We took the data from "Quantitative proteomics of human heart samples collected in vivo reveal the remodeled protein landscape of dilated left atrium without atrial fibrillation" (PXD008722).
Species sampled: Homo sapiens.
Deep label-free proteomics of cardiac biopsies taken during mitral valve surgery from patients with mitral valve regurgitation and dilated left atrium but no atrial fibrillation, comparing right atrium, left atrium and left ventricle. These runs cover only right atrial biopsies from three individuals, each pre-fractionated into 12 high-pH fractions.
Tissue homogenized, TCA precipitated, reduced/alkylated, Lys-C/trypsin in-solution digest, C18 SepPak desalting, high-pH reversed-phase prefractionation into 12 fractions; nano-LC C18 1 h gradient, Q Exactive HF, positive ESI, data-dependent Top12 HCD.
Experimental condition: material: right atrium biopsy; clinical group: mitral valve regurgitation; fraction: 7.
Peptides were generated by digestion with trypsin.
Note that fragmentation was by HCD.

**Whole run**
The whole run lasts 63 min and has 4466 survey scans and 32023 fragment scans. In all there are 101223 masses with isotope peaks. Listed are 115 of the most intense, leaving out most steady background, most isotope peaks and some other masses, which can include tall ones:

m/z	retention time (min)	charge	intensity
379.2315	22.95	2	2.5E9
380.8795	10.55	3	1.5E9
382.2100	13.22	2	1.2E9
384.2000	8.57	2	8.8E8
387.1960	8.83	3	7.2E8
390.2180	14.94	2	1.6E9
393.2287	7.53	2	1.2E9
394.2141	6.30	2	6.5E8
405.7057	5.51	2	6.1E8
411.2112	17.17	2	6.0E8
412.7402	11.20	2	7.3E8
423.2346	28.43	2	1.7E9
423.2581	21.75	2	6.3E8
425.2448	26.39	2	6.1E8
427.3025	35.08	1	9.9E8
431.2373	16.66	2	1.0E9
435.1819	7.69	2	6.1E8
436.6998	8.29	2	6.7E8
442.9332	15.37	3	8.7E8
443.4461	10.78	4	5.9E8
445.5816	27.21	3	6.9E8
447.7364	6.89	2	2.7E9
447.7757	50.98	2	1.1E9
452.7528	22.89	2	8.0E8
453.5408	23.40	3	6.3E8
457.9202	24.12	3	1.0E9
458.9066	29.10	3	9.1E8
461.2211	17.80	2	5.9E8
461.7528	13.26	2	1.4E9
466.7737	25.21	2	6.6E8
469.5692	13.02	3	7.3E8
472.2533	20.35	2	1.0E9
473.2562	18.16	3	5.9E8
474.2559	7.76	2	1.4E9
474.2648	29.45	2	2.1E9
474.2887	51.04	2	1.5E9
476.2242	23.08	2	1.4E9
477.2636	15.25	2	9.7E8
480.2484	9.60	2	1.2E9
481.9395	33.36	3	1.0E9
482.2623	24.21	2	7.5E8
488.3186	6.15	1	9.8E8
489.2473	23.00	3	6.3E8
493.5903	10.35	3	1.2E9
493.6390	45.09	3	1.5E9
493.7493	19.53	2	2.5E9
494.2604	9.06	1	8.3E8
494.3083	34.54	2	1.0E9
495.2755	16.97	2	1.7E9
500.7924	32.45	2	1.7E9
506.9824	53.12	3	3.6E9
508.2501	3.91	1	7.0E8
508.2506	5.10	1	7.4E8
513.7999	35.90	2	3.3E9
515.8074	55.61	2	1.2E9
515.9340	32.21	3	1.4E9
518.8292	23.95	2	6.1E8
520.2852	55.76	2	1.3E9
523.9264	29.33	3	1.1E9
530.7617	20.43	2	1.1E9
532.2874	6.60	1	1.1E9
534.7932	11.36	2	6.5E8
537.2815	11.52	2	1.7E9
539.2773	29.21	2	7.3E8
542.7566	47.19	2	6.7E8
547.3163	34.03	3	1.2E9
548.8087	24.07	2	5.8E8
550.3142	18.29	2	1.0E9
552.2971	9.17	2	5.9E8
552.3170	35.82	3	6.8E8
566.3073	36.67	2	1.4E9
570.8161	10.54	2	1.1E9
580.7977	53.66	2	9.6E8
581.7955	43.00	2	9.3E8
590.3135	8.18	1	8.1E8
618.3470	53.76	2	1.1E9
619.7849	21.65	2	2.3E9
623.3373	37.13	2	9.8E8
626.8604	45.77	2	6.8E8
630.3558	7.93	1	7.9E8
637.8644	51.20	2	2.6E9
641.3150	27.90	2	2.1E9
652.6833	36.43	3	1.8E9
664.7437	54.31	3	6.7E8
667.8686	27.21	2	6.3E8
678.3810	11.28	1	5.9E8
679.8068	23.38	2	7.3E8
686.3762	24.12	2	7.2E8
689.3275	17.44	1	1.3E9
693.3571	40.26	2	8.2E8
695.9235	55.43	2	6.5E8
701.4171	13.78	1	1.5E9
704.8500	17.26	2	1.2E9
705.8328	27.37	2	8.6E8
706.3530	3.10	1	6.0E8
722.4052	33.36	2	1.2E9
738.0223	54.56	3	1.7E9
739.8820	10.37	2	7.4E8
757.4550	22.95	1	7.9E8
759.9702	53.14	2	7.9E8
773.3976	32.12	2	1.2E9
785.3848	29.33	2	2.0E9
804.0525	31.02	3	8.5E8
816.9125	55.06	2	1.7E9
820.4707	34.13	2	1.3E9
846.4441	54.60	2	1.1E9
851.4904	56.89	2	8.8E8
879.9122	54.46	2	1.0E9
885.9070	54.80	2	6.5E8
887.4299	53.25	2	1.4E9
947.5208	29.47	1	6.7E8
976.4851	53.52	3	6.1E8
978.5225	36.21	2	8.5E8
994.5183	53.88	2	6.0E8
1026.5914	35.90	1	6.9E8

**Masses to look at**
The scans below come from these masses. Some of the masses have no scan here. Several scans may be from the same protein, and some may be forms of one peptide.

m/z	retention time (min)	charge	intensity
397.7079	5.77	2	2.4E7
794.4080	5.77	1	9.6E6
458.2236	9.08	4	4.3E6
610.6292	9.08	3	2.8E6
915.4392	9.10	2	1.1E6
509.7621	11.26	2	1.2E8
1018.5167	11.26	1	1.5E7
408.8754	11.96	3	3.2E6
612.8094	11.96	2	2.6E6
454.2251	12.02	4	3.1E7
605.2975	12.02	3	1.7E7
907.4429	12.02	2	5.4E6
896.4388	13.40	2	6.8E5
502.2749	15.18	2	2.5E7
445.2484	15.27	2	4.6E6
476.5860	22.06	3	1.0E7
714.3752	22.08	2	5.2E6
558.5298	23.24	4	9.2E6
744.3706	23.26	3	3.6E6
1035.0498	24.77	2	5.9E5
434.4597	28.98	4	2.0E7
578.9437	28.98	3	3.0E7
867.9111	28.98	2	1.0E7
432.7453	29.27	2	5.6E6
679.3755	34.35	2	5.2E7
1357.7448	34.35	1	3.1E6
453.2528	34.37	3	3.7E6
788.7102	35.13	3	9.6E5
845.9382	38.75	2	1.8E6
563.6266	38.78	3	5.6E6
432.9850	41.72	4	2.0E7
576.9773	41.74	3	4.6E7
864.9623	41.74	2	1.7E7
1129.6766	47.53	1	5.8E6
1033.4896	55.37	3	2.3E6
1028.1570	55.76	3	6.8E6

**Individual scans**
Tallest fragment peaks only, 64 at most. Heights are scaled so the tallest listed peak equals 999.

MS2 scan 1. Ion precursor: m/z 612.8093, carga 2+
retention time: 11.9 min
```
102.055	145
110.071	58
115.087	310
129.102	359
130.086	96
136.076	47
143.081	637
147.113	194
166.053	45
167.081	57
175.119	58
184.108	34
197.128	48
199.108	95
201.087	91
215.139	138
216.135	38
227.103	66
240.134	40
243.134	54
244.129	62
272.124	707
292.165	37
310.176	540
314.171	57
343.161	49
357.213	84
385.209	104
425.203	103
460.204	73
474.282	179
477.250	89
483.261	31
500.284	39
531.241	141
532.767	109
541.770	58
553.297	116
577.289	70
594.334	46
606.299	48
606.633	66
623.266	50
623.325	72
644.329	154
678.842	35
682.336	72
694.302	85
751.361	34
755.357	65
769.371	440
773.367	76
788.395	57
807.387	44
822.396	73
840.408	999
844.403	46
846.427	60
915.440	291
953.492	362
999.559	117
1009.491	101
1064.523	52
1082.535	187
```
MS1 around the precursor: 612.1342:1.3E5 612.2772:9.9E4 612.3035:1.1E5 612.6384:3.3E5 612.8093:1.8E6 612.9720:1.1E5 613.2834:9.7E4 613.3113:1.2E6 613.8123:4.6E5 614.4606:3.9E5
Candidate sequences:
1. AAEIASEKDYK (99%)
Protein: Nebulette (NEBL, O76041)
Peaks accounted for: 840.408 y7+; 272.124 b3+; 143.081 b2+; 310.176 y2+; 769.371 y6+; 953.492 y8+; 129.102 y1-H2O+; 115.087 a2+; 915.440 b9+; 147.113 y1+; 1082.535 y9+; 102.055 imm. E; 531.241 b10-NH3++; 215.139 int(EI-CO); 553.297 y4+; 532.767 y9-H2O++; 385.209 b4+; 425.203 y3+; 130.086 y1-NH3+; 201.087 int(AE); 477.250 y8++; 357.213 a4+; 460.204 int(SEKD); 822.396 y7-H2O+; 682.336 y5+; 577.289 y10++; 244.129 a3+; 541.770 y9++; 314.171 int(AEI); 243.134 int(EI); 1064.523 y9-H2O+; 136.076 imm. Y; 292.165 y2-H2O+; 751.361 y6-H2O+

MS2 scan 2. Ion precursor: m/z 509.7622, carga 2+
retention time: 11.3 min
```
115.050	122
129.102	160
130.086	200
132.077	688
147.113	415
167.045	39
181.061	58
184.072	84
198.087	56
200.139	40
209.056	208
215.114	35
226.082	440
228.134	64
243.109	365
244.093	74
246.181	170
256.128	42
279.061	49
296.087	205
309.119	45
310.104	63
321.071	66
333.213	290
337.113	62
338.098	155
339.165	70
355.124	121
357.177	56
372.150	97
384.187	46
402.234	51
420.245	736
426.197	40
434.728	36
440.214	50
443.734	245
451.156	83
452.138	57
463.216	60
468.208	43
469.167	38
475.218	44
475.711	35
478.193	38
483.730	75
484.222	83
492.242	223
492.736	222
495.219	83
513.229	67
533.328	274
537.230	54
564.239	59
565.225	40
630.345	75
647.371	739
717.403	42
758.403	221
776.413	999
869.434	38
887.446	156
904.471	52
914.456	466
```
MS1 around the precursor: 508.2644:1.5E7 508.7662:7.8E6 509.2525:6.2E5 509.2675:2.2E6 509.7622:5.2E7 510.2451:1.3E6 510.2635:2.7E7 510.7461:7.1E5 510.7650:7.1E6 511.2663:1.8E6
Candidate sequences:
1. NQENISSVK (99%)
Protein: Nebulette (NEBL, O76041)
Peaks accounted for: 776.413 y7+; 647.371 y6+; 420.245 y4+; 226.082 b2-NH3+; 147.113 y1+; 243.109 b2+; 333.213 y3+; 533.328 y5+; 443.734 y8-H2O++; 758.403 y7-H2O+; 130.086 y1-NH3+; 246.181 y2+; 129.102 y1-H2O+; 887.446 y8-NH3+; 355.124 b3-NH3+; 372.150 b3+; 630.345 y6-NH3+; 244.093 int(EN); 339.165 int(ENI-H2O); 228.134 int(NI); 357.177 int(ENI); 904.471 y8+; 402.234 y4-H2O+; 200.139 int(NI-CO); 469.167 b4-NH3+; 215.114 a2+

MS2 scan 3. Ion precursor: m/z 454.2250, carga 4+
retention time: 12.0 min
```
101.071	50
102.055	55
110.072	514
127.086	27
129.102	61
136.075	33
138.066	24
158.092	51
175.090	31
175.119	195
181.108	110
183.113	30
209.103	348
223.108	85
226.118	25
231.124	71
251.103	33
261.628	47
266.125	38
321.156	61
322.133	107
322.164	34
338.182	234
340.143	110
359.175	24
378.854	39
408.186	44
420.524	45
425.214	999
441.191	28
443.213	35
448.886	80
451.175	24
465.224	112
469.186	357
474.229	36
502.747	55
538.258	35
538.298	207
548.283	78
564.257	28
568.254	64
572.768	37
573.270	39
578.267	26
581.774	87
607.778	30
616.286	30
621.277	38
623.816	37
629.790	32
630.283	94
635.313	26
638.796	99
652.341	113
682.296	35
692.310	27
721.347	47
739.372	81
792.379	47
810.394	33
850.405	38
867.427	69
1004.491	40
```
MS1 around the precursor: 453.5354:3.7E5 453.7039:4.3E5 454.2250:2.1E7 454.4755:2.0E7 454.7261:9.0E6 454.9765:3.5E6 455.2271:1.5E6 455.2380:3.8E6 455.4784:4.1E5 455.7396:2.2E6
Candidate sequences:
1. HAMEVNKHQSNISYR (99%)
Protein: Nebulette (NEBL, O76041)
Peaks accounted for: 425.214 y3+; 110.072 imm. H; 469.186 b4+; 209.103 b2+; 338.182 y2+; 538.298 y4+; 175.119 y1+; 652.341 y5+; 465.224 b8-H2O++; 181.108 a2+; 340.143 b3+; 322.133 b3-H2O+; 638.796 b11++; 630.283 b11-NH3++; 581.774 b10++; 223.108 int(SY-CO); 739.372 y6+; 867.427 y7+; 568.254 b5+; 321.156 y2-NH3+; 502.747 y8++; 102.055 imm. E; 158.092 y1-NH3+; 101.071 imm. Q; 792.379 b7-H2O+; 408.186 y3-NH3+; 1004.491 y8+; 573.270 b10-H2O++ iso1; 850.405 y7-NH3+; 266.125 int(HQ); 623.816 y10++; 572.768 b10-H2O++; 474.229 b8++; 538.258 b9++; 682.296 b6+; 136.075 imm. Y; 251.103 int(SY); 810.394 b7+; 629.790 b11-H2O++; 441.191 a4+; 635.313 y5-NH3+; 451.175 b4-H2O+; 359.175 b9+++

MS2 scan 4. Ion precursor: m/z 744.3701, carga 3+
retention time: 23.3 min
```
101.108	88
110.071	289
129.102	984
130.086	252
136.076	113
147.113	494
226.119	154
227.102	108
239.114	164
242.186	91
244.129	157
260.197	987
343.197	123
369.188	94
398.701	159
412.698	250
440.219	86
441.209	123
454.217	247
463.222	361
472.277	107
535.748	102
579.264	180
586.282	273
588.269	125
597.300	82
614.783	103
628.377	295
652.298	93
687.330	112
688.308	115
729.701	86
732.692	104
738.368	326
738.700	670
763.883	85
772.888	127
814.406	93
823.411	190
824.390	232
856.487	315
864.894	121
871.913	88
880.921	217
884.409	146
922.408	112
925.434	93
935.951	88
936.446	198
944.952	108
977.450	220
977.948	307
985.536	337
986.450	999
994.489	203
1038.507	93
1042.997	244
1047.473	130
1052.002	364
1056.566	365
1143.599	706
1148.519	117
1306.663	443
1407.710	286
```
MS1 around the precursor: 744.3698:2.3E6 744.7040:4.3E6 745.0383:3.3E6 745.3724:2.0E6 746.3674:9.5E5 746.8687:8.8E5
Candidate sequences:
1. KDVQDTHTYSAELDRPDIK (99%)
Protein: Nebulette (NEBL, O76041)
Peaks accounted for: 986.450 b17++; 260.197 y2+; 129.102 y1-H2O+; 1143.599 y10+; 738.700 precursor-NH3+++; 147.113 y1+; 1306.663 y11+; 1056.566 y9+; 1052.002 y18++; 463.222 b8++; 985.536 y8+; 738.368 precursor-H2O+++; 856.487 y7+; 977.948 b17-NH3++; 628.377 y5+; 110.071 imm. H; 1407.710 y12+; 586.282 b5+; 130.086 y1-NH3+; 412.698 b7++; 454.217 b8-H2O++; 1042.997 b18++; 824.390 b7+; 977.450 b17-H2O++; 880.921 y15++; 994.489 y17++; 936.446 y16-NH3++; 823.411 y14++; 579.264 b10-H2O++; 239.114 int(TH); 244.129 b2+; 226.119 b2-H2O+; 772.888 y13++; 588.269 b10++; 343.197 b3+; 688.308 b12++; 136.076 imm. Y; 687.330 b6+; 227.102 b2-NH3+; 944.952 y16++; 472.277 y4+; 614.783 b11-H2O++; 535.748 b9-H2O++; 369.188 int(DRP); 925.434 b8+; 814.406 y14-H2O++; 242.186 y2-H2O+; 935.951 y16-H2O++; 101.108 a1+; 763.883 y13-H2O++

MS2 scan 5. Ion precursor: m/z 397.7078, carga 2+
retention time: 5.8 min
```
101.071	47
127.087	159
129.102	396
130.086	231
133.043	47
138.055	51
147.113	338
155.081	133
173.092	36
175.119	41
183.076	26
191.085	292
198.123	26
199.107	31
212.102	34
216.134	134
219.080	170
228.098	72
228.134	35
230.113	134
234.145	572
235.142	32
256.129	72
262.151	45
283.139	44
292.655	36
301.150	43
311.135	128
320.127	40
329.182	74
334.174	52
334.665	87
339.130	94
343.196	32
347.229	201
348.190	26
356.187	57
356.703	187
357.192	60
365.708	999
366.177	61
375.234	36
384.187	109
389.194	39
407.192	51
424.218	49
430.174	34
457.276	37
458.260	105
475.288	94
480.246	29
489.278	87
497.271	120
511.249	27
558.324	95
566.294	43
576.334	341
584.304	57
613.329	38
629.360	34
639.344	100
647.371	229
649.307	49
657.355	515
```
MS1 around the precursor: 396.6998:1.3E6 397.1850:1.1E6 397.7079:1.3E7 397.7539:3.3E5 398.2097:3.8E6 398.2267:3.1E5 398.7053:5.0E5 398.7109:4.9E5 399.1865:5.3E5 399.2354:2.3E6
Candidate sequences:
1. M[Oxidation]ATQISK (99%)
Protein: Nebulette (NEBL, O76041)
Peaks accounted for: 365.708 precursor-CH4SO++; 234.145 y2+; 129.102 y1-H2O+; 576.334 y5+; 147.113 y1+; 191.085 a2+; 130.086 y1-NH3+; 647.371 y6+; 347.229 y3+; 219.080 b2+; 216.134 y2-H2O+; 155.081 b2-CH4SO+; 497.271 b5-CH4SO+; 384.187 b4-CH4SO+; 458.260 y4-NH3+; 558.324 y5-H2O+; 475.288 y4+; 329.182 int(QIS); 256.129 b3-CH4SO+; 584.304 b6-CH4SO+; 101.071 imm. Q; 283.139 int(ATQ-H2O); 301.150 int(ATQ); 320.127 b3+; 389.194 precursor-NH3++; 457.276 y4-H2O+; 629.360 y6-H2O+; 430.174 b4-H2O+; 343.196 int(TQI)

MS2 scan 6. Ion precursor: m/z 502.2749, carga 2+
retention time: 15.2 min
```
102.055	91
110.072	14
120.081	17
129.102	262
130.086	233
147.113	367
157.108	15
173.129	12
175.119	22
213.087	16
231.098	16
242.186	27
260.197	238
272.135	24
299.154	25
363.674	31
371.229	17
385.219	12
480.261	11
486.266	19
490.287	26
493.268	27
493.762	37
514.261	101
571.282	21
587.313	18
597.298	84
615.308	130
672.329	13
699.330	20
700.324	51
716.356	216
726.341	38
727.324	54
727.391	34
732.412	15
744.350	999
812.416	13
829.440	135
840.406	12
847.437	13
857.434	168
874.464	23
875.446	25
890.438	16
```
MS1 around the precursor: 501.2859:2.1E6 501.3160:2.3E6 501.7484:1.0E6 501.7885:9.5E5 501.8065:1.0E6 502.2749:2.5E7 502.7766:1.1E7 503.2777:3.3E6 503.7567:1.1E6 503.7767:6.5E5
Candidate sequences:
1. RDLETEIK (99%)
Protein: Nebulette (NEBL, O76041)
Peaks accounted for: 744.350 b6+; 147.113 y1+; 129.102 y1-H2O+; 260.197 y2+; 130.086 y1-NH3+; 716.356 a6+; 857.434 b7+; 829.440 a7+; 615.308 b5+; 514.261 b4+; 102.055 imm. E; 597.298 b5-H2O+; 727.324 b6-NH3+; 726.341 b6-H2O+; 493.762 precursor-NH3++; 363.674 b6-H2O++; 493.268 precursor-H2O++; 242.186 y2-H2O+; 490.287 y4+; 299.154 b5-H2O++; 272.135 b2+; 486.266 a4+; 587.313 a5+; 371.229 y3-H2O+; 231.098 int(ET); 213.087 int(ET-H2O); 732.412 y6+; 847.437 y7+; 840.406 b7-NH3+; 385.219 b3+

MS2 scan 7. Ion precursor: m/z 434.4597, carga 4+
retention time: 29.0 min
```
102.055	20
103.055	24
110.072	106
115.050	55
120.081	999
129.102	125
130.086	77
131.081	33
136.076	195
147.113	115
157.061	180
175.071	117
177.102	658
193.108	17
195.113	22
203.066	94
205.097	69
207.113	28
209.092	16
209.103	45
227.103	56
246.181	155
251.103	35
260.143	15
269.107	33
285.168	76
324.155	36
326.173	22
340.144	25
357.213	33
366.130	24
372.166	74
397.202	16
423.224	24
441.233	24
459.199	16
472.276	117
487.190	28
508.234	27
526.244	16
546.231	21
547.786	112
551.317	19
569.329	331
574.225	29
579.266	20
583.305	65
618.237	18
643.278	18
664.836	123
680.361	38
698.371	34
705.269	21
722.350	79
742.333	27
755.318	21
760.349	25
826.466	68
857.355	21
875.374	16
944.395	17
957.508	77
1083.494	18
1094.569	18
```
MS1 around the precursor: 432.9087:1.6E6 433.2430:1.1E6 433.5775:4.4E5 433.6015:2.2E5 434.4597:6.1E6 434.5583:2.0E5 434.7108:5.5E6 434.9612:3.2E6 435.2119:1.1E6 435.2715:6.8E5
Candidate sequences:
1. GFSDYAHMKEPPEVK (99%)
Protein: Nebulette (NEBL, O76041)
Peaks accounted for: 120.081 imm. F; 177.102 a2+; 569.329 y5+; 136.076 imm. Y; 246.181 y2+; 129.102 y1-H2O+; 664.836 y11++; 472.276 y4+; 175.071 int(SD-CO); 147.113 y1+; 547.786 y9++; 110.072 imm. H; 203.066 int(SD); 722.350 y12++; 957.508 y8+; 130.086 y1-NH3+; 285.168 y5++; 372.166 int(YAH); 205.097 b2+; 826.466 y7+; 583.305 y10++; 227.103 int(EP); 209.103 int(AH); 680.361 y6-H2O+; 324.155 int(EPP); 698.371 y6+; 357.213 y3-H2O+; 269.107 int(HM); 487.190 int(DYAH); 340.144 int(AHM); 366.130 int(SDY); 423.224 int(PPEV); 326.173 int(PEV); 195.113 int(PP); 102.055 imm. E; 551.317 y5-H2O+; 1094.569 y9+; 397.202 int(HMK); 526.244 int(HMKE); 209.092 int(EP-H2O); 260.143 int(MK)

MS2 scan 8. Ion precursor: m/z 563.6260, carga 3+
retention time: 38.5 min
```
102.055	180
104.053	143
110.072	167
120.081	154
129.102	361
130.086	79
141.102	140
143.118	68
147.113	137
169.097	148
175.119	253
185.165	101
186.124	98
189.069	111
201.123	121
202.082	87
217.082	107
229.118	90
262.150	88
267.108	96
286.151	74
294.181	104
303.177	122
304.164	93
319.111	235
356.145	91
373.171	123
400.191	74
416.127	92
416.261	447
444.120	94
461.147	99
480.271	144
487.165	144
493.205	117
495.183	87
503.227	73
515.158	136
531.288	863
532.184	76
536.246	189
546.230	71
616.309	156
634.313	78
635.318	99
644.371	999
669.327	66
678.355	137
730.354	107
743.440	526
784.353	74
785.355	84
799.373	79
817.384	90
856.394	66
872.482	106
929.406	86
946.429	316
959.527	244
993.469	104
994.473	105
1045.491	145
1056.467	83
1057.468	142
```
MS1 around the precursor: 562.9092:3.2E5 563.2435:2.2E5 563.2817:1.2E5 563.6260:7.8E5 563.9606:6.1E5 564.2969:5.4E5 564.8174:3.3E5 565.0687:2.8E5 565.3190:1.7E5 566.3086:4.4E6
Candidate sequences:
1. GKGMELNSEVLDIQR (99%)
Protein: Nebulette (NEBL, O76041)
Peaks accounted for: 644.371 y5+; 531.288 y4+; 743.440 y6+; 416.261 y3+; 946.429 b9+; 175.119 y1+; 102.055 imm. E; 616.309 b6+; 169.097 b2-NH3+; 1045.491 b10+; 104.053 imm. M; 303.177 y2+; 201.123 int(EV-CO); 189.069 int(GM); 217.082 int(SE); 730.354 b7+; 872.482 y7+; 186.124 b2+; 817.384 b8+; 229.118 int(EV); 202.082 int(NS); 929.406 b9-NH3+; 799.373 b8-H2O+; 400.191 b8-H2O++; 286.151 y2-NH3+; 503.227 b5+

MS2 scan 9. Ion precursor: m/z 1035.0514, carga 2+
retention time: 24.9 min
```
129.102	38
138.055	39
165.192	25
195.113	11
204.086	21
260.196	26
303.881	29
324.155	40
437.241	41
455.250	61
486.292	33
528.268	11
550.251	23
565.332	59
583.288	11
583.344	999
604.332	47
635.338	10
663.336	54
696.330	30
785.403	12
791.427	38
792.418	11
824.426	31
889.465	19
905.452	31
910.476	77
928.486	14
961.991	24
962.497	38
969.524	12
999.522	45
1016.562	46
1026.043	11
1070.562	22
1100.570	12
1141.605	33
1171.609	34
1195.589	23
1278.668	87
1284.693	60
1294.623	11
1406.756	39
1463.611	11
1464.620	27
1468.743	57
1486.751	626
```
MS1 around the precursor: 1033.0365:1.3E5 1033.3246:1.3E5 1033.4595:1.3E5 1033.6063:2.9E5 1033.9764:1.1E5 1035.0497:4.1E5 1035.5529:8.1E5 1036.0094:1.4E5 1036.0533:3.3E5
Candidate sequences:
1. YKEEIKHATAISDPPELK (99%)
Protein: Nebulette (NEBL, O76041)
Peaks accounted for: 583.344 y5+; 1486.751 b13+; 1278.668 y12+; 910.476 b7-H2O+; 1284.693 b11+; 565.332 y5-H2O+; 1468.743 b13-H2O+; 663.336 b5+; 999.522 b8+; 437.241 int(PPEL); 324.155 int(PPE); 1406.756 y13+; 129.102 y1-H2O+; 791.427 b6+; 962.497 b17++ iso1; 1171.609 b10+; 1141.605 y11+; 486.292 y4+; 905.452 b16++; 260.196 y2+; 961.991 b17++; 550.251 b4+; 1070.562 y10+; 889.465 y16++; 928.486 b7+; 785.403 y7+; 969.524 y9+; 1100.570 b9+; 1026.043 precursor-H2O++; 195.113 int(PP); 635.338 a5+

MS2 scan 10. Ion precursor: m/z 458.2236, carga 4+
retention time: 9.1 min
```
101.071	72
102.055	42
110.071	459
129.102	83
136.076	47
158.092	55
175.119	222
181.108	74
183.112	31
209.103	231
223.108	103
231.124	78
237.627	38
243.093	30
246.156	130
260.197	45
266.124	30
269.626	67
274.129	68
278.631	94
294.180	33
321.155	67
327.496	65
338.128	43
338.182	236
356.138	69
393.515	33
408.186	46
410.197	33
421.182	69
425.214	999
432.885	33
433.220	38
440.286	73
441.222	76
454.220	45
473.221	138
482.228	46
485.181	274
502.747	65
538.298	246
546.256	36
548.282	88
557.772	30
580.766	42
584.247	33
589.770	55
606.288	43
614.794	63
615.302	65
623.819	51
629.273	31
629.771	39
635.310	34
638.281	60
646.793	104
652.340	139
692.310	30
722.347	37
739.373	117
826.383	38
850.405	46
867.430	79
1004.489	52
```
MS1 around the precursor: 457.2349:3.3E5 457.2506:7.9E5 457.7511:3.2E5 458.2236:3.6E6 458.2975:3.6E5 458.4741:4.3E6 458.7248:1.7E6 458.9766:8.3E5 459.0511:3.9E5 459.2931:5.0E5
Against scan 3, the neutral mass is about 15.99 Da heavier. Recurring here: scan 3's y3+, y4+, y5+, y6+, y7+, y8+, y8++ and y10++. Moved by the same mass, divided by the ion's charge: scan 3's b3+ to 356.138, b4+ to 485.181, b5+ to 584.247, b7+ to 826.383, b8++ to 482.228.
Candidate sequences:
1. HAM[Oxidation]EVNKHQSNISYR (99%)
Protein: Nebulette (NEBL, O76041)
Peaks accounted for: 425.214 y3+; 110.071 imm. H; 485.181 b4+; 538.298 y4+; 338.182 y2+; 209.103 b2+; 175.119 y1+; 652.340 y5+; 473.221 b8-H2O++; 739.373 y6+; 646.793 b11++; 867.430 y7+; 181.108 a2+; 101.071 imm. Q; 421.182 b4-CH4SO+; 356.138 b3+; 321.155 y2-NH3+; 502.747 y8++; 615.302 y10-NH3++; 638.281 b11-NH3++; 589.770 b10++; 158.092 y1-NH3+; 1004.489 y8+; 623.819 y10++; 136.076 imm. Y; 482.228 b8++; 408.186 y3-NH3+; 850.405 y7-NH3+; 338.128 b3-H2O+; 102.055 imm. E; 580.766 b10-H2O++; 826.383 b7+; 722.347 y6-NH3+; 546.256 b9++; 635.310 y5-NH3+; 584.247 b5+; 393.515 b10+++; 266.124 int(HQ); 243.093 b4++

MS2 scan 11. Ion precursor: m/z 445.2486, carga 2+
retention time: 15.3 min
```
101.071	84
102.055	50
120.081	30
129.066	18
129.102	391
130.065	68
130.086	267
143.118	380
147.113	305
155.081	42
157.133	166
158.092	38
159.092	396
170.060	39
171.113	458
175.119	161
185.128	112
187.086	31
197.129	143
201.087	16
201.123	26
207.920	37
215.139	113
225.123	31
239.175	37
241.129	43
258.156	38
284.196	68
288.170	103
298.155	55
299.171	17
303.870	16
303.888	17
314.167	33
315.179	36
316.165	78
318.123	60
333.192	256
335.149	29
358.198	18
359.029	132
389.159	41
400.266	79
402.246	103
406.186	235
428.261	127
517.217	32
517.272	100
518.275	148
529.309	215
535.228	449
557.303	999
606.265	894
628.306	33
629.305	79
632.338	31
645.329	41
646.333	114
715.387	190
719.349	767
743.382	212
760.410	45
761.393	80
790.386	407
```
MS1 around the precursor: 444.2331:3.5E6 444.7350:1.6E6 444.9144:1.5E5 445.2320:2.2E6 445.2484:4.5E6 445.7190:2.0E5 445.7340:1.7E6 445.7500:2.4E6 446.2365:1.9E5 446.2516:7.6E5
Candidate sequences:
1. TRGIEWK (98%)
Protein: Calpain-2 catalytic subunit (CAPN2, P17655)
Peaks accounted for: 557.303 b5+; 159.092 imm. W; 129.102 y1-H2O+; 147.113 y1+; 130.086 y1-NH3+; 333.192 y2+; 529.309 a5+; 743.382 b6+; 715.387 a6+; 428.261 b4+; 400.266 a4+; 316.165 y2-NH3+; 102.055 imm. E; 241.129 b2-NH3+; 258.156 b2+; 315.179 b3+; 632.338 y5+

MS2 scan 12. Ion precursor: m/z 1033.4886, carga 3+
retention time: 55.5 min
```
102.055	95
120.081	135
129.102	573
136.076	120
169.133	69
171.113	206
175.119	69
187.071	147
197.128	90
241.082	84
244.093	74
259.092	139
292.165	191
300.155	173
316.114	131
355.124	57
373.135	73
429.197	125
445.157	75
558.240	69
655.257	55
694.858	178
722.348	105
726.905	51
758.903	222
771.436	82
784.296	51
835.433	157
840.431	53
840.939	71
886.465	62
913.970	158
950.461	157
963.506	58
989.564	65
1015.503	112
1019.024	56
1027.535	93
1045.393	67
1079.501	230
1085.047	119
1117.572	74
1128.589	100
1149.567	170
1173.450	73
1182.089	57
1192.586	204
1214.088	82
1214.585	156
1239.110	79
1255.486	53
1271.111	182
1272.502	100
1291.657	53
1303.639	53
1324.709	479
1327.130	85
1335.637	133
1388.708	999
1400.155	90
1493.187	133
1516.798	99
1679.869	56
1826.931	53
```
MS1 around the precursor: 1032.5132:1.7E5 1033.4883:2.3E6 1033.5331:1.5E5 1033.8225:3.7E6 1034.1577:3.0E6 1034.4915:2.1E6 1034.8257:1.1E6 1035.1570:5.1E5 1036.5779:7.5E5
Candidate sequences:
1. IGEEENEEDQVFYKPVIEDLSM[Oxidation]ELAR (99%)
Protein: Nebulette (NEBL, O76041)
Peaks accounted for: 1388.708 y12+; 1324.709 y12-CH4SO+; 1079.501 y9+; 758.903 y13++; 171.113 b2+; 1192.586 y10+; 292.165 int(YK); 1271.111 y21++; 694.858 y12++; 300.155 b3+; 1149.567 y19++; 913.970 y15++; 950.461 y8+; 835.433 y7+; 1214.585 y20++ iso1; 187.071 int(GE); 259.092 int(EE); 120.081 imm. F; 1335.637 y22++; 1493.187 y25++; 316.114 int(GEE); 429.197 b4+; 136.076 imm. Y; 1085.047 y18++; 1015.503 y9-CH4SO+; 722.348 y6+; 1128.589 y10-CH4SO+; 1516.798 y13+; 102.055 imm. E; 1027.535 y17++; 1400.155 y23++; 197.128 int(PV); 1327.130 y22-NH3++; 241.082 int(EE-H2O); 771.436 y7-CH4SO+; 1214.088 y20++; 1239.110 y21-CH4SO++; 445.157 int(GEEE); 1117.572 y19-CH4SO++; 244.093 int(EN); 1173.450 b10+; 373.135 int(EEN); 840.939 y14++ iso1; 169.133 int(PV-CO); 558.240 b5+; 175.119 y1+; 1045.393 b9+; 886.465 y8-CH4SO+; 963.506 y16++; 355.124 int(EEN-H2O); 1182.089 y20-CH4SO++; 1019.024 y17-NH3++; 1679.869 y14+; 655.257 b6-NH3+; 1826.931 y15+; 1303.639 y22-CH4SO++; 1291.657 y11+; 840.431 y14++; 1255.486 b11-NH3+; 726.905 y13-CH4SO++; 784.296 b7-NH3+

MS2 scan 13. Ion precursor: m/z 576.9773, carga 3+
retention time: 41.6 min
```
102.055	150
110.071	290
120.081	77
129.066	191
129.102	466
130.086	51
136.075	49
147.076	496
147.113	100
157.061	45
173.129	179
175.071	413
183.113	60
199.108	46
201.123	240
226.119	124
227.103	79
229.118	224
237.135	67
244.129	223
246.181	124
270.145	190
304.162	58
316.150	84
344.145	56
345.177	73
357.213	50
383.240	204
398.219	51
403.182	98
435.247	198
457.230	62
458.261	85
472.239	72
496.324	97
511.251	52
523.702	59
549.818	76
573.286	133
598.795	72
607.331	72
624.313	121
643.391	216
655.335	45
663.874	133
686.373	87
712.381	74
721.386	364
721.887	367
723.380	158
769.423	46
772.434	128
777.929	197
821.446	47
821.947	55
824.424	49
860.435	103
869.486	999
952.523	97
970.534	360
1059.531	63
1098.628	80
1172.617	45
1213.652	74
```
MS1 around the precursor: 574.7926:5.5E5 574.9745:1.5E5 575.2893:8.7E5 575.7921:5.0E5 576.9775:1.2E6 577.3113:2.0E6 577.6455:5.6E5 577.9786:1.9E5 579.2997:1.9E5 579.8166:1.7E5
Candidate sequences:
1. SSLDLDKTPEFLHVK (99%)
Protein: Nebulette (NEBL, O76041)
Peaks accounted for: 869.486 y7+; 147.076 a2+; 129.102 y1-H2O+; 175.071 b2+; 721.887 y12++ iso1; 721.386 y12++; 970.534 y8+; 110.071 imm. H; 201.123 int(SL); 229.118 int(LD); 244.129 int(DK); 643.391 y5+; 383.240 y3+; 435.247 y7++; 777.929 y13++; 270.145 b3-H2O+; 173.129 int(SL-CO); 723.380 int(PEFLHV); 102.055 imm. E; 663.874 y11++; 772.434 y6+; 246.181 y2+; 624.313 int(PEFLH); 860.435 b8+; 147.113 y1+; 403.182 b4+; 952.523 y8-H2O+; 496.324 y4+; 458.261 int(LDKT); 316.150 int(SLD); 1098.628 y9+; 227.103 int(PE); 120.081 imm. F; 549.818 y9++; 712.381 y12-H2O++; 1213.652 y10+; 345.177 int(DKT); 607.331 y10++; 472.239 int(DLDK); 237.135 int(HV); 457.230 int(LDLD); 183.113 int(SL-H2O); 344.145 int(DLD); 821.947 y14++ iso1; 130.086 y1-NH3+; 398.219 int(FLH); 357.213 int(LDK); 821.446 y14++; 199.108 int(TP); 769.423 y13-NH3++; 157.061 b2-H2O+

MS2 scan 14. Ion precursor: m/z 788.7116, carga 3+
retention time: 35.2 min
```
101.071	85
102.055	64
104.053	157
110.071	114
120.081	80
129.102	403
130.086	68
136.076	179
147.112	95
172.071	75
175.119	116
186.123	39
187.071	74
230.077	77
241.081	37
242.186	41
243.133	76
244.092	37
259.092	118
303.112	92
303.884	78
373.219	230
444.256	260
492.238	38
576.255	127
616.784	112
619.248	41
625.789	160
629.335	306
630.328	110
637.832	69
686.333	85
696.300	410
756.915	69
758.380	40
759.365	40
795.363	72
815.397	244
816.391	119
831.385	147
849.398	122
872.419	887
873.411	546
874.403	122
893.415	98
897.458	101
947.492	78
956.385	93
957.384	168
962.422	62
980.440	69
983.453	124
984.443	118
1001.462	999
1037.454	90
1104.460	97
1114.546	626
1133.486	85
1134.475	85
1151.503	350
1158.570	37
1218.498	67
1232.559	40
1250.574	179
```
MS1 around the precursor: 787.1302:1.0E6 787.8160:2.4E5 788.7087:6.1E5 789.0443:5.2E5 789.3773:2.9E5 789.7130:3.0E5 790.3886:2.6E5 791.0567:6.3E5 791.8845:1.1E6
Candidate sequences:
1. EEVKEAYMGNVLQ[Deamidated]GGEGQAPTR (98%)
Protein: Acetyl-CoA acetyltransferase, mitochondrial (ACAT1, P24752)
Peaks accounted for: 1001.462 y10+; 872.419 y9+; 1114.546 y11+; 1151.503 b10+; 629.335 y6+; 444.256 y4+; 815.397 y8+; 373.219 y3+; 136.076 imm. Y; 1250.574 b11+; 625.789 b11++; 104.053 imm. M; 831.385 b7-H2O+; 576.255 b10++; 983.453 y10-H2O+; 849.398 b7+; 259.092 b2+; 984.443 y10-NH3+; 175.119 y1+; 616.784 b11-H2O++; 303.112 int(MGN); 1037.454 b9+; 1133.486 b10-H2O+; 1134.475 b10-NH3+; 101.071 imm. Q; 686.333 b6+; 243.133 int(LQ[Deamidated]); 172.071 int(GN); 187.071 int(Q[Deamidated]G); 795.363 b15-NH3++; 980.440 b8+; 102.055 a1+; 962.422 b8-H2O+; 1232.559 b11-H2O+; 758.380 y7+; 244.092 int(Q[Deamidated]GG); 241.081 b2-H2O+

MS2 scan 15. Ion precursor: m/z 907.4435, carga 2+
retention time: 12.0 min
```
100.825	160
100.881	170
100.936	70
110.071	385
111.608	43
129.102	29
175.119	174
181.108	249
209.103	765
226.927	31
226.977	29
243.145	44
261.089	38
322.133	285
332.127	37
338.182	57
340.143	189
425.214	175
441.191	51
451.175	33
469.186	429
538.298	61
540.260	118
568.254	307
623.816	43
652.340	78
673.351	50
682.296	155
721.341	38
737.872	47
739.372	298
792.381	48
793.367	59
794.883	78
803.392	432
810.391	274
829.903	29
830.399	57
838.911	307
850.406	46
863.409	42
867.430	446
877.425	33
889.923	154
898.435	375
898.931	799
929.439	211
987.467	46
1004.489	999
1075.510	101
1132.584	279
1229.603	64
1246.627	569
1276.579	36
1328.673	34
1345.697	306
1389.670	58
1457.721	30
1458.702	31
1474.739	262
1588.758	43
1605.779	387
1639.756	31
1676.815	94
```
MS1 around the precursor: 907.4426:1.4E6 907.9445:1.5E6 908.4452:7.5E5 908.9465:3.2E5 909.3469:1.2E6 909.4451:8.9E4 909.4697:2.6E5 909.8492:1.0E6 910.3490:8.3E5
The same neutral mass as scan 3, in a different charge state and at about the same time. Recurring here: that scan's y2+, y3+, y4+, y5+, y6+, y7+, y8+ and y10++.
Candidate sequences:
1. HAMEVNKHQSNISYR (99%)
Protein: Nebulette (NEBL, O76041)
Peaks accounted for: 1004.489 y8+; 898.931 precursor-NH3++; 209.103 b2+; 1246.627 y10+; 867.430 y7+; 803.392 y13++; 469.186 b4+; 1605.779 y13+; 110.071 imm. H; 898.435 precursor-H2O++; 838.911 y14++; 568.254 b5+; 1345.697 y11+; 739.372 y6+; 322.133 b3-H2O+; 1132.584 y9+; 810.391 b7+; 1474.739 y12+; 181.108 a2+; 929.439 b8-H2O+; 340.143 b3+; 425.214 y3+; 175.119 y1+; 682.296 b6+; 540.260 a5+; 1075.510 b9+; 1676.815 y14+; 794.883 y13-NH3++; 652.340 y5+; 1229.603 y10-NH3+; 538.298 y4+; 793.367 b7-NH3+; 1389.670 b12+; 338.182 y2+; 830.399 y14-NH3++; 441.191 a4+; 673.351 y11++; 792.381 b7-H2O+; 737.872 y12++; 850.406 y7-NH3+; 987.467 y8-NH3+; 243.145 int(NK); 623.816 y10++; 1588.758 y13-NH3+; 261.089 int(ME); 332.127 int(AME); 1276.579 b11+; 1328.673 y11-NH3+; 451.175 b4-H2O+; 1458.702 b13-H2O+; 1639.756 b14+; 1457.721 y12-NH3+; 829.903 y14-H2O++

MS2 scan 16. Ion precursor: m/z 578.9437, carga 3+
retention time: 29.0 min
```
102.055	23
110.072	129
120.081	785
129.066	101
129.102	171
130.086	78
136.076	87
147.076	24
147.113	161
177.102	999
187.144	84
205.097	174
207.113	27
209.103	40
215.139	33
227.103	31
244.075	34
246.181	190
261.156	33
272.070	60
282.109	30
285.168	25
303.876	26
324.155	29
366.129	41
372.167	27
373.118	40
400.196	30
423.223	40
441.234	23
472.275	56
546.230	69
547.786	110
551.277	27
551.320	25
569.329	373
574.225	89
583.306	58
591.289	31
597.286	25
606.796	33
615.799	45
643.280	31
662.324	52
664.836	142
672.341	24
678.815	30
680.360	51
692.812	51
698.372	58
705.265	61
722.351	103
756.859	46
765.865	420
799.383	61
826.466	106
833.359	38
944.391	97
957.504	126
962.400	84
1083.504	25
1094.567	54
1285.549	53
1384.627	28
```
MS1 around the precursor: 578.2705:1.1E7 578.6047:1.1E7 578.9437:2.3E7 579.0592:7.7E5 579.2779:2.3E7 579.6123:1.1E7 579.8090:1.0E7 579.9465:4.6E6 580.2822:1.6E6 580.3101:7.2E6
Same neutral mass as scan 7, in a different charge state and at about the same time. Shared peaks include scan 7's y6+, y7+, y8+, y9+, y9++, y10++, y11++ and y12++.
Candidate sequences:
1. GFSDYAHMKEPPEVK (99%)
Protein: Nebulette (NEBL, O76041)
Peaks accounted for: 177.102 a2+; 120.081 imm. F; 765.865 y13++; 569.329 y5+; 246.181 y2+; 205.097 b2+; 129.102 y1-H2O+; 147.113 y1+; 664.836 y11++; 110.072 imm. H; 957.504 y8+; 547.786 y9++; 826.466 y7+; 722.351 y12++; 136.076 imm. Y; 130.086 y1-NH3+; 583.306 y10++; 698.372 y6+; 472.275 y4+; 1094.567 y9+; 680.360 y6-H2O+; 756.859 y13-H2O++; 366.129 int(SDY); 209.103 int(AH); 423.223 int(PPEV); 227.103 int(EP); 324.155 int(EPP); 372.167 int(YAH); 551.320 y5-H2O+; 285.168 y5++; 102.055 imm. E

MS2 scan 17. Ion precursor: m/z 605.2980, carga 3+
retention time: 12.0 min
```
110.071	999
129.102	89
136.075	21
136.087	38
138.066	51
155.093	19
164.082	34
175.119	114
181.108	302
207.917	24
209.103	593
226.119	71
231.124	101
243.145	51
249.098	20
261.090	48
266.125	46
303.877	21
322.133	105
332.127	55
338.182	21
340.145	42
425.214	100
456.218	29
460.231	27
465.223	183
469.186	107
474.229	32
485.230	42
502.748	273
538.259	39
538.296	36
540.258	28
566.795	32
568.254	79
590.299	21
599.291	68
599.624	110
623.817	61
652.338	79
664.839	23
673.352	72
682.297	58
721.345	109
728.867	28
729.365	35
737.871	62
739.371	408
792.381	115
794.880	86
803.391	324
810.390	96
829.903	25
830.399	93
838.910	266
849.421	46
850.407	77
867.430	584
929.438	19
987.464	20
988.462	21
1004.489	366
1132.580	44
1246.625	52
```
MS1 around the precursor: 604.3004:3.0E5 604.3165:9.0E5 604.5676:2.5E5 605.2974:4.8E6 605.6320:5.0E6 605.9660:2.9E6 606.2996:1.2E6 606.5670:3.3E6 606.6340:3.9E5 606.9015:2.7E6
Same neutral mass as scan 15, in a different charge state and at about the same time. Recurring here: that scan's y8+, y9+, y10+, y10++, y11++, y12++, y13++ and y14++.
Candidate sequences:
1. HAMEVNKHQSNISYR (99%)
Protein: Nebulette (NEBL, O76041)
Peaks accounted for: 110.071 imm. H; 209.103 b2+; 867.430 y7+; 739.371 y6+; 1004.489 y8+; 803.391 y13++; 181.108 a2+; 502.748 y8++; 838.910 y14++; 465.223 b8-H2O++; 792.381 b7-H2O+; 175.119 y1+; 599.624 precursor-NH3+++; 469.186 b4+; 322.133 b3-H2O+; 425.214 y3+; 810.390 b7+; 830.399 y14-NH3++; 794.880 y13-NH3++; 568.254 b5+; 652.338 y5+; 850.407 y7-NH3+; 673.352 y11++; 599.291 precursor-H2O+++; 737.871 y12++; 623.817 y10++; 682.297 b6+; 332.127 int(AME); 1246.625 y10+; 243.145 int(NK); 261.090 int(ME); 849.421 y7-H2O+; 266.125 int(HQ); 1132.580 y9+; 340.145 b3+; 538.259 b9++; 538.296 y4+; 729.365 y12-NH3++; 566.795 y9++; 474.229 b8++; 540.258 a5+; 728.867 y12-H2O++; 829.903 y14-H2O++; 664.839 y11-NH3++; 338.182 y2+; 136.075 imm. Y; 988.462 y8-NH3+ iso1; 987.464 y8-NH3+; 929.438 b8-H2O+

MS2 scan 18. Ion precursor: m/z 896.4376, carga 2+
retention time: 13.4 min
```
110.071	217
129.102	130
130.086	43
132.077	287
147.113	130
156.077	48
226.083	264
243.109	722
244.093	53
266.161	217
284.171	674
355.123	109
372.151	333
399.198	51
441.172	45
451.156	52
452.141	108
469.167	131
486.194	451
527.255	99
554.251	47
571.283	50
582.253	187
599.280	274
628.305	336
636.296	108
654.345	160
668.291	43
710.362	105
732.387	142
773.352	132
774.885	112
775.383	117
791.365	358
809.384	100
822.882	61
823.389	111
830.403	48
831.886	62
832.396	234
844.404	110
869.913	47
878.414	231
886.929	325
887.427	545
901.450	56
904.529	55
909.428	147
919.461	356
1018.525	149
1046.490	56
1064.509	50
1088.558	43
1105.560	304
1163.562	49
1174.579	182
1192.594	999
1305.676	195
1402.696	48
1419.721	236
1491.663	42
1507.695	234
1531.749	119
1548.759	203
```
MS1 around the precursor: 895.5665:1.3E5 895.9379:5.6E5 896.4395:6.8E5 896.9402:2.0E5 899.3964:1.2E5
Candidate sequences:
1. NQENISSVKYTQDHK at M+1 (99%)
Protein: Nebulette (NEBL, O76041)
Peaks accounted for: 1192.594 y10+; 243.109 b2+; 284.171 y2+; 887.427 precursor-NH3++; 486.194 b4+; 791.365 y6+; 919.461 y7+; 628.305 y5+; 372.151 b3+; 886.929 precursor-H2O++; 1105.560 y9+; 599.280 b5+; 226.083 b2-NH3+; 1419.721 y12+; 1507.695 b13+; 110.071 imm. H; 266.161 y2-H2O+; 1548.759 y13+; 1305.676 y11+; 582.253 b5-NH3+; 1174.579 y10-H2O+; 1018.525 y8+; 469.167 b4-NH3+; 129.102 y1-H2O+; 147.113 y1+; 1531.749 y13-NH3+; 775.383 y13++ iso1; 774.885 y13++; 823.389 b14++ iso1; 355.123 b3-NH3+; 710.362 y12++; 527.255 y4+; 822.882 b14++; 901.450 y7-H2O+; 244.093 int(EN); 399.198 y3+; 571.283 a5+; 1163.562 b10+; 830.403 y14-NH3++; 1402.696 y12-NH3+; 668.291 b6-H2O+; 130.086 y1-NH3+

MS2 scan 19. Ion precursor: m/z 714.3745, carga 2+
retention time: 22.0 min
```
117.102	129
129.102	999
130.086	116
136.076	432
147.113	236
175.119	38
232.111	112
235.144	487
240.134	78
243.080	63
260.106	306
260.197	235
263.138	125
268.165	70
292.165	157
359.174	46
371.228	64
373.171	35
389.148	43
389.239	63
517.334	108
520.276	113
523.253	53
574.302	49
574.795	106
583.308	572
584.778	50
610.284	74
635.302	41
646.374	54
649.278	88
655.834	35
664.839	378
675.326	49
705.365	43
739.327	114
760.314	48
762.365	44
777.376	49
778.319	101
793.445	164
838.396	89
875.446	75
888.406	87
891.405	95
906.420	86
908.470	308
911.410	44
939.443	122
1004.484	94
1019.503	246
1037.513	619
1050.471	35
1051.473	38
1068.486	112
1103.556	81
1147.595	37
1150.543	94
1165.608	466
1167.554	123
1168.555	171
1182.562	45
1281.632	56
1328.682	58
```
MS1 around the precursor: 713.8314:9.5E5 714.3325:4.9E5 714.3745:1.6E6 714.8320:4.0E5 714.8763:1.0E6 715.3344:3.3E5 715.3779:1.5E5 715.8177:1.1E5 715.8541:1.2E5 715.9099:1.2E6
Candidate sequences:
1. VYKEDFEKEIK (99%)
Protein: Nebulette (NEBL, O76041)
Peaks accounted for: 129.102 y1-H2O+; 1037.513 y8+; 583.308 y9++; 235.144 a2+; 1165.608 y9+; 136.076 imm. Y; 664.839 y10++; 908.470 y7+; 1019.503 y8-H2O+; 147.113 y1+; 260.197 y2+; 1168.555 b9+; 793.445 y6+; 292.165 int(YK); 263.138 b2+; 130.086 y1-NH3+; 520.276 b4+; 517.334 y4+; 574.795 y9-NH3++; 1150.543 b9-H2O+; 371.228 y3-H2O+; 389.239 y3+; 1328.682 y10+; 1281.632 b10+; 646.374 y5+; 584.778 b9++; 574.302 y9-H2O++; 911.410 b7+; 705.365 precursor-H2O++; 635.302 b5+; 1147.595 y9-H2O+; 655.834 y10-H2O++; 373.171 int(KED)
Probable second peptide in the scan: VC[Carbamidomethyl]VETVESGAM[Oxidation]TK/2 at m/z 713.83, with 260.106 b2+; 359.174 b3+; 523.253 y5+; 610.284 y6+; 739.327 y7+; 838.396 y8+; 939.443 y9+; 1068.486 y10+; 1167.554 y11+

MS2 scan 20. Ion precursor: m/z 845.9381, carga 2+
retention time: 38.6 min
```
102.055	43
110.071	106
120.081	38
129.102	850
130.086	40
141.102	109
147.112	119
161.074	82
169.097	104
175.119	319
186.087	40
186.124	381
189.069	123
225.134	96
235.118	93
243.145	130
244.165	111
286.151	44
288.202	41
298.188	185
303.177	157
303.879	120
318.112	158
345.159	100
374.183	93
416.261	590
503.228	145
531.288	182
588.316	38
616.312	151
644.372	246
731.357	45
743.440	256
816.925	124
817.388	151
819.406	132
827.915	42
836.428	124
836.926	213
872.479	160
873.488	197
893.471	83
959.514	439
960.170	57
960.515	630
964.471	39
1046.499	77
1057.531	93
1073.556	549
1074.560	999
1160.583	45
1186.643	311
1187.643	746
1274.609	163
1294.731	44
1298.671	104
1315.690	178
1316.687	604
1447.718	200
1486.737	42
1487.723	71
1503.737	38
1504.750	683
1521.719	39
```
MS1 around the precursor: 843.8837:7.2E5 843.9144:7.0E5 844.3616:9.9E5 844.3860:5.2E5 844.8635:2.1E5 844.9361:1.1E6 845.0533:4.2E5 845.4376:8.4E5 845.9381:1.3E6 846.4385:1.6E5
Candidate sequences:
1. GKGMELNSEVLDIQR at M+2 (85%)
2. GKGMELN[Deamidated]SEVLDIQR at M+1 (15%)
Protein: Nebulette (NEBL, O76041)
Peaks accounted for (best match): 1074.560 y9+ iso1; 1187.643 y10+ iso1; 1504.750 y13+ iso1; 960.515 y8+ iso1; 1316.687 y11+ iso1; 416.261 y3+; 1073.556 y9+; 959.514 y8+; 186.124 b2+; 175.119 y1+; 1186.643 y10+; 743.440 y6+; 644.372 y5+; 836.926 precursor-NH3++ iso1; 873.488 y7+ iso1; 531.288 y4+; 1315.690 y11+; 872.479 y7+; 318.112 int(GME); 303.177 y2+; 616.312 b6+; 817.388 b8+; 503.228 b5+; 243.145 b3+; 836.428 precursor-NH3++; 169.097 b2-NH3+; 225.134 b3-H2O+; 374.183 b4+; 286.151 y2-NH3+; 102.055 imm. E; 588.316 a6+; 1503.737 y13+

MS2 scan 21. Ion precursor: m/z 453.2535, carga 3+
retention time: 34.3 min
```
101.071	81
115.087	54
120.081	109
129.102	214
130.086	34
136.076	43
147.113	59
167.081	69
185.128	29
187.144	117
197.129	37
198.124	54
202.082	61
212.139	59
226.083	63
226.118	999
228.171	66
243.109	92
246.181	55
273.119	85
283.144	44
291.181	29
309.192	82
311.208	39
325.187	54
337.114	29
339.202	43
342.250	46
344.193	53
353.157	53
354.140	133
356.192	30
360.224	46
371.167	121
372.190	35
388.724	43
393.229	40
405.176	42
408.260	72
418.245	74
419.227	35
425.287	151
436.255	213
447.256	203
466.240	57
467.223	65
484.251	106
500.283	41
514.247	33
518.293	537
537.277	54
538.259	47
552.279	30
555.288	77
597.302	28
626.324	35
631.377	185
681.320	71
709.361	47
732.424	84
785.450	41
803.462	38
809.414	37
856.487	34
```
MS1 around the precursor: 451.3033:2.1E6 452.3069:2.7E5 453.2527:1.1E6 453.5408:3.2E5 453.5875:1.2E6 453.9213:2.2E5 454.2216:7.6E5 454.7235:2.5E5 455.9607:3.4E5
Candidate sequences:
1. QNQLAATLASNVK (99%)
Protein: Nebulette (NEBL, O76041)
Peaks accounted for: 518.293 y5+; 129.102 y1-H2O+; 447.256 y4+; 631.377 y6+; 354.140 b3-NH3+; 371.167 b3+; 484.251 b4+; 243.109 b2+; 273.119 int(ASN); 732.424 y7+; 101.071 a1+; 555.288 b5+; 228.171 y2-H2O+; 467.223 b4-NH3+; 226.083 b2-NH3+; 202.082 int(SN); 147.113 y1+; 466.240 b4-H2O+; 246.181 y2+; 537.277 b5-H2O+; 353.157 b3-H2O+; 538.259 b5-NH3+; 709.361 b7-H2O+; 360.224 y3+; 785.450 y8-H2O+; 500.283 y5-H2O+; 393.229 y8-H2O++; 803.462 y8+; 626.324 b6+; 372.190 int(ASNV); 130.086 y1-NH3+; 856.487 y9-H2O+; 356.192 int(NQL); 185.128 int(LA)

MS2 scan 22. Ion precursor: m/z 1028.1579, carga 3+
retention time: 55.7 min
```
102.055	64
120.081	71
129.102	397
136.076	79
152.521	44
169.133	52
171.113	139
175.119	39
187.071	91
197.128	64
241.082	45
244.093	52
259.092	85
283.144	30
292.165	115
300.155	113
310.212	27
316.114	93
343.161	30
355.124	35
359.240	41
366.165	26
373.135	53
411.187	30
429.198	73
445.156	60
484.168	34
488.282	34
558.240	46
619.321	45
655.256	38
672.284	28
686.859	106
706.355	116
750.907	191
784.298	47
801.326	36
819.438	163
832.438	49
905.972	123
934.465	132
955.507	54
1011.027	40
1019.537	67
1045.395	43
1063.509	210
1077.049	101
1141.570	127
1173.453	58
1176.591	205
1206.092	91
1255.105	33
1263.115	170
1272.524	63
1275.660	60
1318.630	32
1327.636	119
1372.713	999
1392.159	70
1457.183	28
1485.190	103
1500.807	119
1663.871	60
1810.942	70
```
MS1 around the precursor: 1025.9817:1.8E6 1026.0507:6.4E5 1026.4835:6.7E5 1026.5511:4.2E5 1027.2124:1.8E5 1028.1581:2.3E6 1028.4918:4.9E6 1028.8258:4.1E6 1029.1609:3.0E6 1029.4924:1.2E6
Against scan 12, this peptide measures about 15.99 Da lighter. The peaks in common include that scan's b2+, b3+, b4+, b5+, b9+, b10+ and y1+. Moved by the same mass: scan 12's y6+ to 706.355, y7+ to 819.438, y8+ to 934.465, y9+ to 1063.509, y10+ to 1176.591.
Candidate sequences:
1. IGEEENEEDQVFYKPVIEDLSMELAR (99%)
Protein: Nebulette (NEBL, O76041)
Peaks accounted for: 1372.713 y12+; 1063.509 y9+; 1176.591 y10+; 750.907 y13++; 1263.115 y21++; 819.438 y7+; 171.113 b2+; 934.465 y8+; 1141.570 y19++; 905.972 y15++; 1500.807 y13+; 1327.636 y22++; 706.355 y6+; 292.165 int(YK); 300.155 b3+; 686.859 y12++; 1485.190 y25++; 1077.049 y18++; 316.114 int(GEE); 187.071 int(GE); 1206.092 y20++; 259.092 int(EE); 136.076 imm. Y; 429.198 b4+; 120.081 imm. F; 1392.159 y23++; 1810.942 y15+; 1019.537 y17++; 102.055 imm. E; 197.128 int(PV); 1272.524 b11+; 445.156 int(GEEE); 1663.871 y14+; 1275.660 y11+; 1173.453 b10+; 955.507 y16++; 373.135 int(EEN); 244.093 int(EN); 169.133 int(PV-CO); 832.438 y14++; 784.298 b7-NH3+; 558.240 b5+; 241.082 int(EE-H2O); 619.321 y5+; 1045.395 b9+; 359.240 y3+; 1011.027 y17-NH3++; 175.119 y1+; 655.256 b6-NH3+; 801.326 b7+; 355.124 int(EEN-H2O); 488.282 y4+; 1318.630 y22-H2O++; 343.161 int(DQV); 411.187 b4-H2O+; 672.284 b6+; 310.212 int(PVI)

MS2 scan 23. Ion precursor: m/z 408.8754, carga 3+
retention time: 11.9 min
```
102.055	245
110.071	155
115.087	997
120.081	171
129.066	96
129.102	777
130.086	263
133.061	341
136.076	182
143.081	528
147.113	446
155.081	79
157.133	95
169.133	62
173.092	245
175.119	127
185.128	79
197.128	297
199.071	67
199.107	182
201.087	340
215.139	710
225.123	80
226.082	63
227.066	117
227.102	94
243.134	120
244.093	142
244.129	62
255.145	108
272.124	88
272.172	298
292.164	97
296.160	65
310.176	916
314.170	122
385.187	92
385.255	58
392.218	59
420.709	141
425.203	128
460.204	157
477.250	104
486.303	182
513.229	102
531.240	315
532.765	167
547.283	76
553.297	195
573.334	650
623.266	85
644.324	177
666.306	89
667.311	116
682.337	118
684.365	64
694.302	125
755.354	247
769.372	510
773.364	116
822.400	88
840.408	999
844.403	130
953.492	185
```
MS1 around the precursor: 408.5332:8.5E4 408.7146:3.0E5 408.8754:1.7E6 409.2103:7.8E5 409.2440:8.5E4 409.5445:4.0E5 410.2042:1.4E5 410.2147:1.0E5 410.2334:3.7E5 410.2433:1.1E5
Same neutral mass as scan 1, in a different charge state and at about the same time. Recurring here: that scan's y2+, y3+, y4+, y5+, y6+, y7+, y8+ and y8++.
Candidate sequences:
1. AAEIASEKDYK (99%)
Protein: Nebulette (NEBL, O76041)
Peaks accounted for: 840.408 y7+; 115.087 a2+; 310.176 y2+; 129.102 y1-H2O+; 215.139 int(EI-CO); 143.081 b2+; 769.372 y6+; 147.113 y1+; 201.087 int(AE); 531.240 b10-NH3++; 130.086 y1-NH3+; 173.092 int(AE-CO); 102.055 imm. E; 553.297 y4+; 953.492 y8+; 136.076 imm. Y; 532.765 y9-H2O++; 460.204 int(SEKD); 420.709 y7++; 425.203 y3+; 314.170 int(AEI); 243.134 int(EI); 682.337 y5+; 477.250 y8++; 292.164 y2-H2O+; 157.133 int(IA-CO); 385.187 y6++; 272.124 b3+; 822.400 y7-H2O+; 225.123 int(EI-H2O); 185.128 int(IA); 296.160 int(AEI-H2O); 244.129 a3+

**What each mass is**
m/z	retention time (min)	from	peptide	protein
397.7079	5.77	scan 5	M[Oxidation]ATQISK	NEBL
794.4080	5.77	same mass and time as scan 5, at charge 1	M[Oxidation]ATQISK	NEBL
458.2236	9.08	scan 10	HAM[Oxidation]EVNKHQSNISYR	NEBL
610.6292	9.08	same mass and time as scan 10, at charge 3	HAM[Oxidation]EVNKHQSNISYR	NEBL
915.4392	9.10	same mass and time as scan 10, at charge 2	HAM[Oxidation]EVNKHQSNISYR	NEBL
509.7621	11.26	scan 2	NQENISSVK	NEBL
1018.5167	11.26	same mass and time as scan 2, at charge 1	NQENISSVK	NEBL
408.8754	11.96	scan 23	AAEIASEKDYK	NEBL
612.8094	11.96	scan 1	AAEIASEKDYK	NEBL
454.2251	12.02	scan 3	HAMEVNKHQSNISYR	NEBL
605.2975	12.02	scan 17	HAMEVNKHQSNISYR	NEBL
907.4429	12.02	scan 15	HAMEVNKHQSNISYR	NEBL
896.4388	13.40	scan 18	NQENISSVKYTQDHK at M+1	NEBL
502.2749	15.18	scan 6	RDLETEIK	NEBL
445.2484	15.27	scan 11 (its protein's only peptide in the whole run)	TRGIEWK	CAPN2 (rests on one peptide)
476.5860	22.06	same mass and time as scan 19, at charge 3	VYKEDFEKEIK	NEBL
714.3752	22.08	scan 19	VYKEDFEKEIK	NEBL
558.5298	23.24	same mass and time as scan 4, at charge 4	KDVQDTHTYSAELDRPDIK	NEBL
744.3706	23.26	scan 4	KDVQDTHTYSAELDRPDIK	NEBL
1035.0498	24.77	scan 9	YKEEIKHATAISDPPELK	NEBL
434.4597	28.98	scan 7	GFSDYAHMKEPPEVK	NEBL
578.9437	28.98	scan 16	GFSDYAHMKEPPEVK	NEBL
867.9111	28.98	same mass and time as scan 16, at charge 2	GFSDYAHMKEPPEVK	NEBL
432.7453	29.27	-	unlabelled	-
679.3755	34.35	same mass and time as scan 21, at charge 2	QNQLAATLASNVK	NEBL
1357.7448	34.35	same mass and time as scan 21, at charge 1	QNQLAATLASNVK	NEBL
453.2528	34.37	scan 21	QNQLAATLASNVK	NEBL
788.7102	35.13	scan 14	EEVKEAYMGNVLQ[Deamidated]GGEGQAPTR	ACAT1
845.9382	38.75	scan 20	GKGMELNSEVLDIQR at M+2	NEBL
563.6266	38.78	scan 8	GKGMELNSEVLDIQR	NEBL
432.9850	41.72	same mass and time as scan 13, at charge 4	SSLDLDKTPEFLHVK	NEBL
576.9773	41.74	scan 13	SSLDLDKTPEFLHVK	NEBL
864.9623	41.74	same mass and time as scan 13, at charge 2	SSLDLDKTPEFLHVK	NEBL
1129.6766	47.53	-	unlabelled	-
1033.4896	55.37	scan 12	IGEEENEEDQVFYKPVIEDLSM[Oxidation]ELAR	NEBL
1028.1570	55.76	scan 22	IGEEENEEDQVFYKPVIEDLSMELAR	NEBL

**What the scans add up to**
- Scans 1, 2, 3, 4, 5, 6, 7, 8, 9, 10, 12, 13, 15, 16, 17, 18, 19, 20, 21, 22 and 23: 14 peptides of Nebulette (NEBL, O76041). These scans cover residues 18-43, 135-190, 256-268, 374-384, 387-401, 422-436, 477-495, 626-643 and 741-755 of its 1014 residues.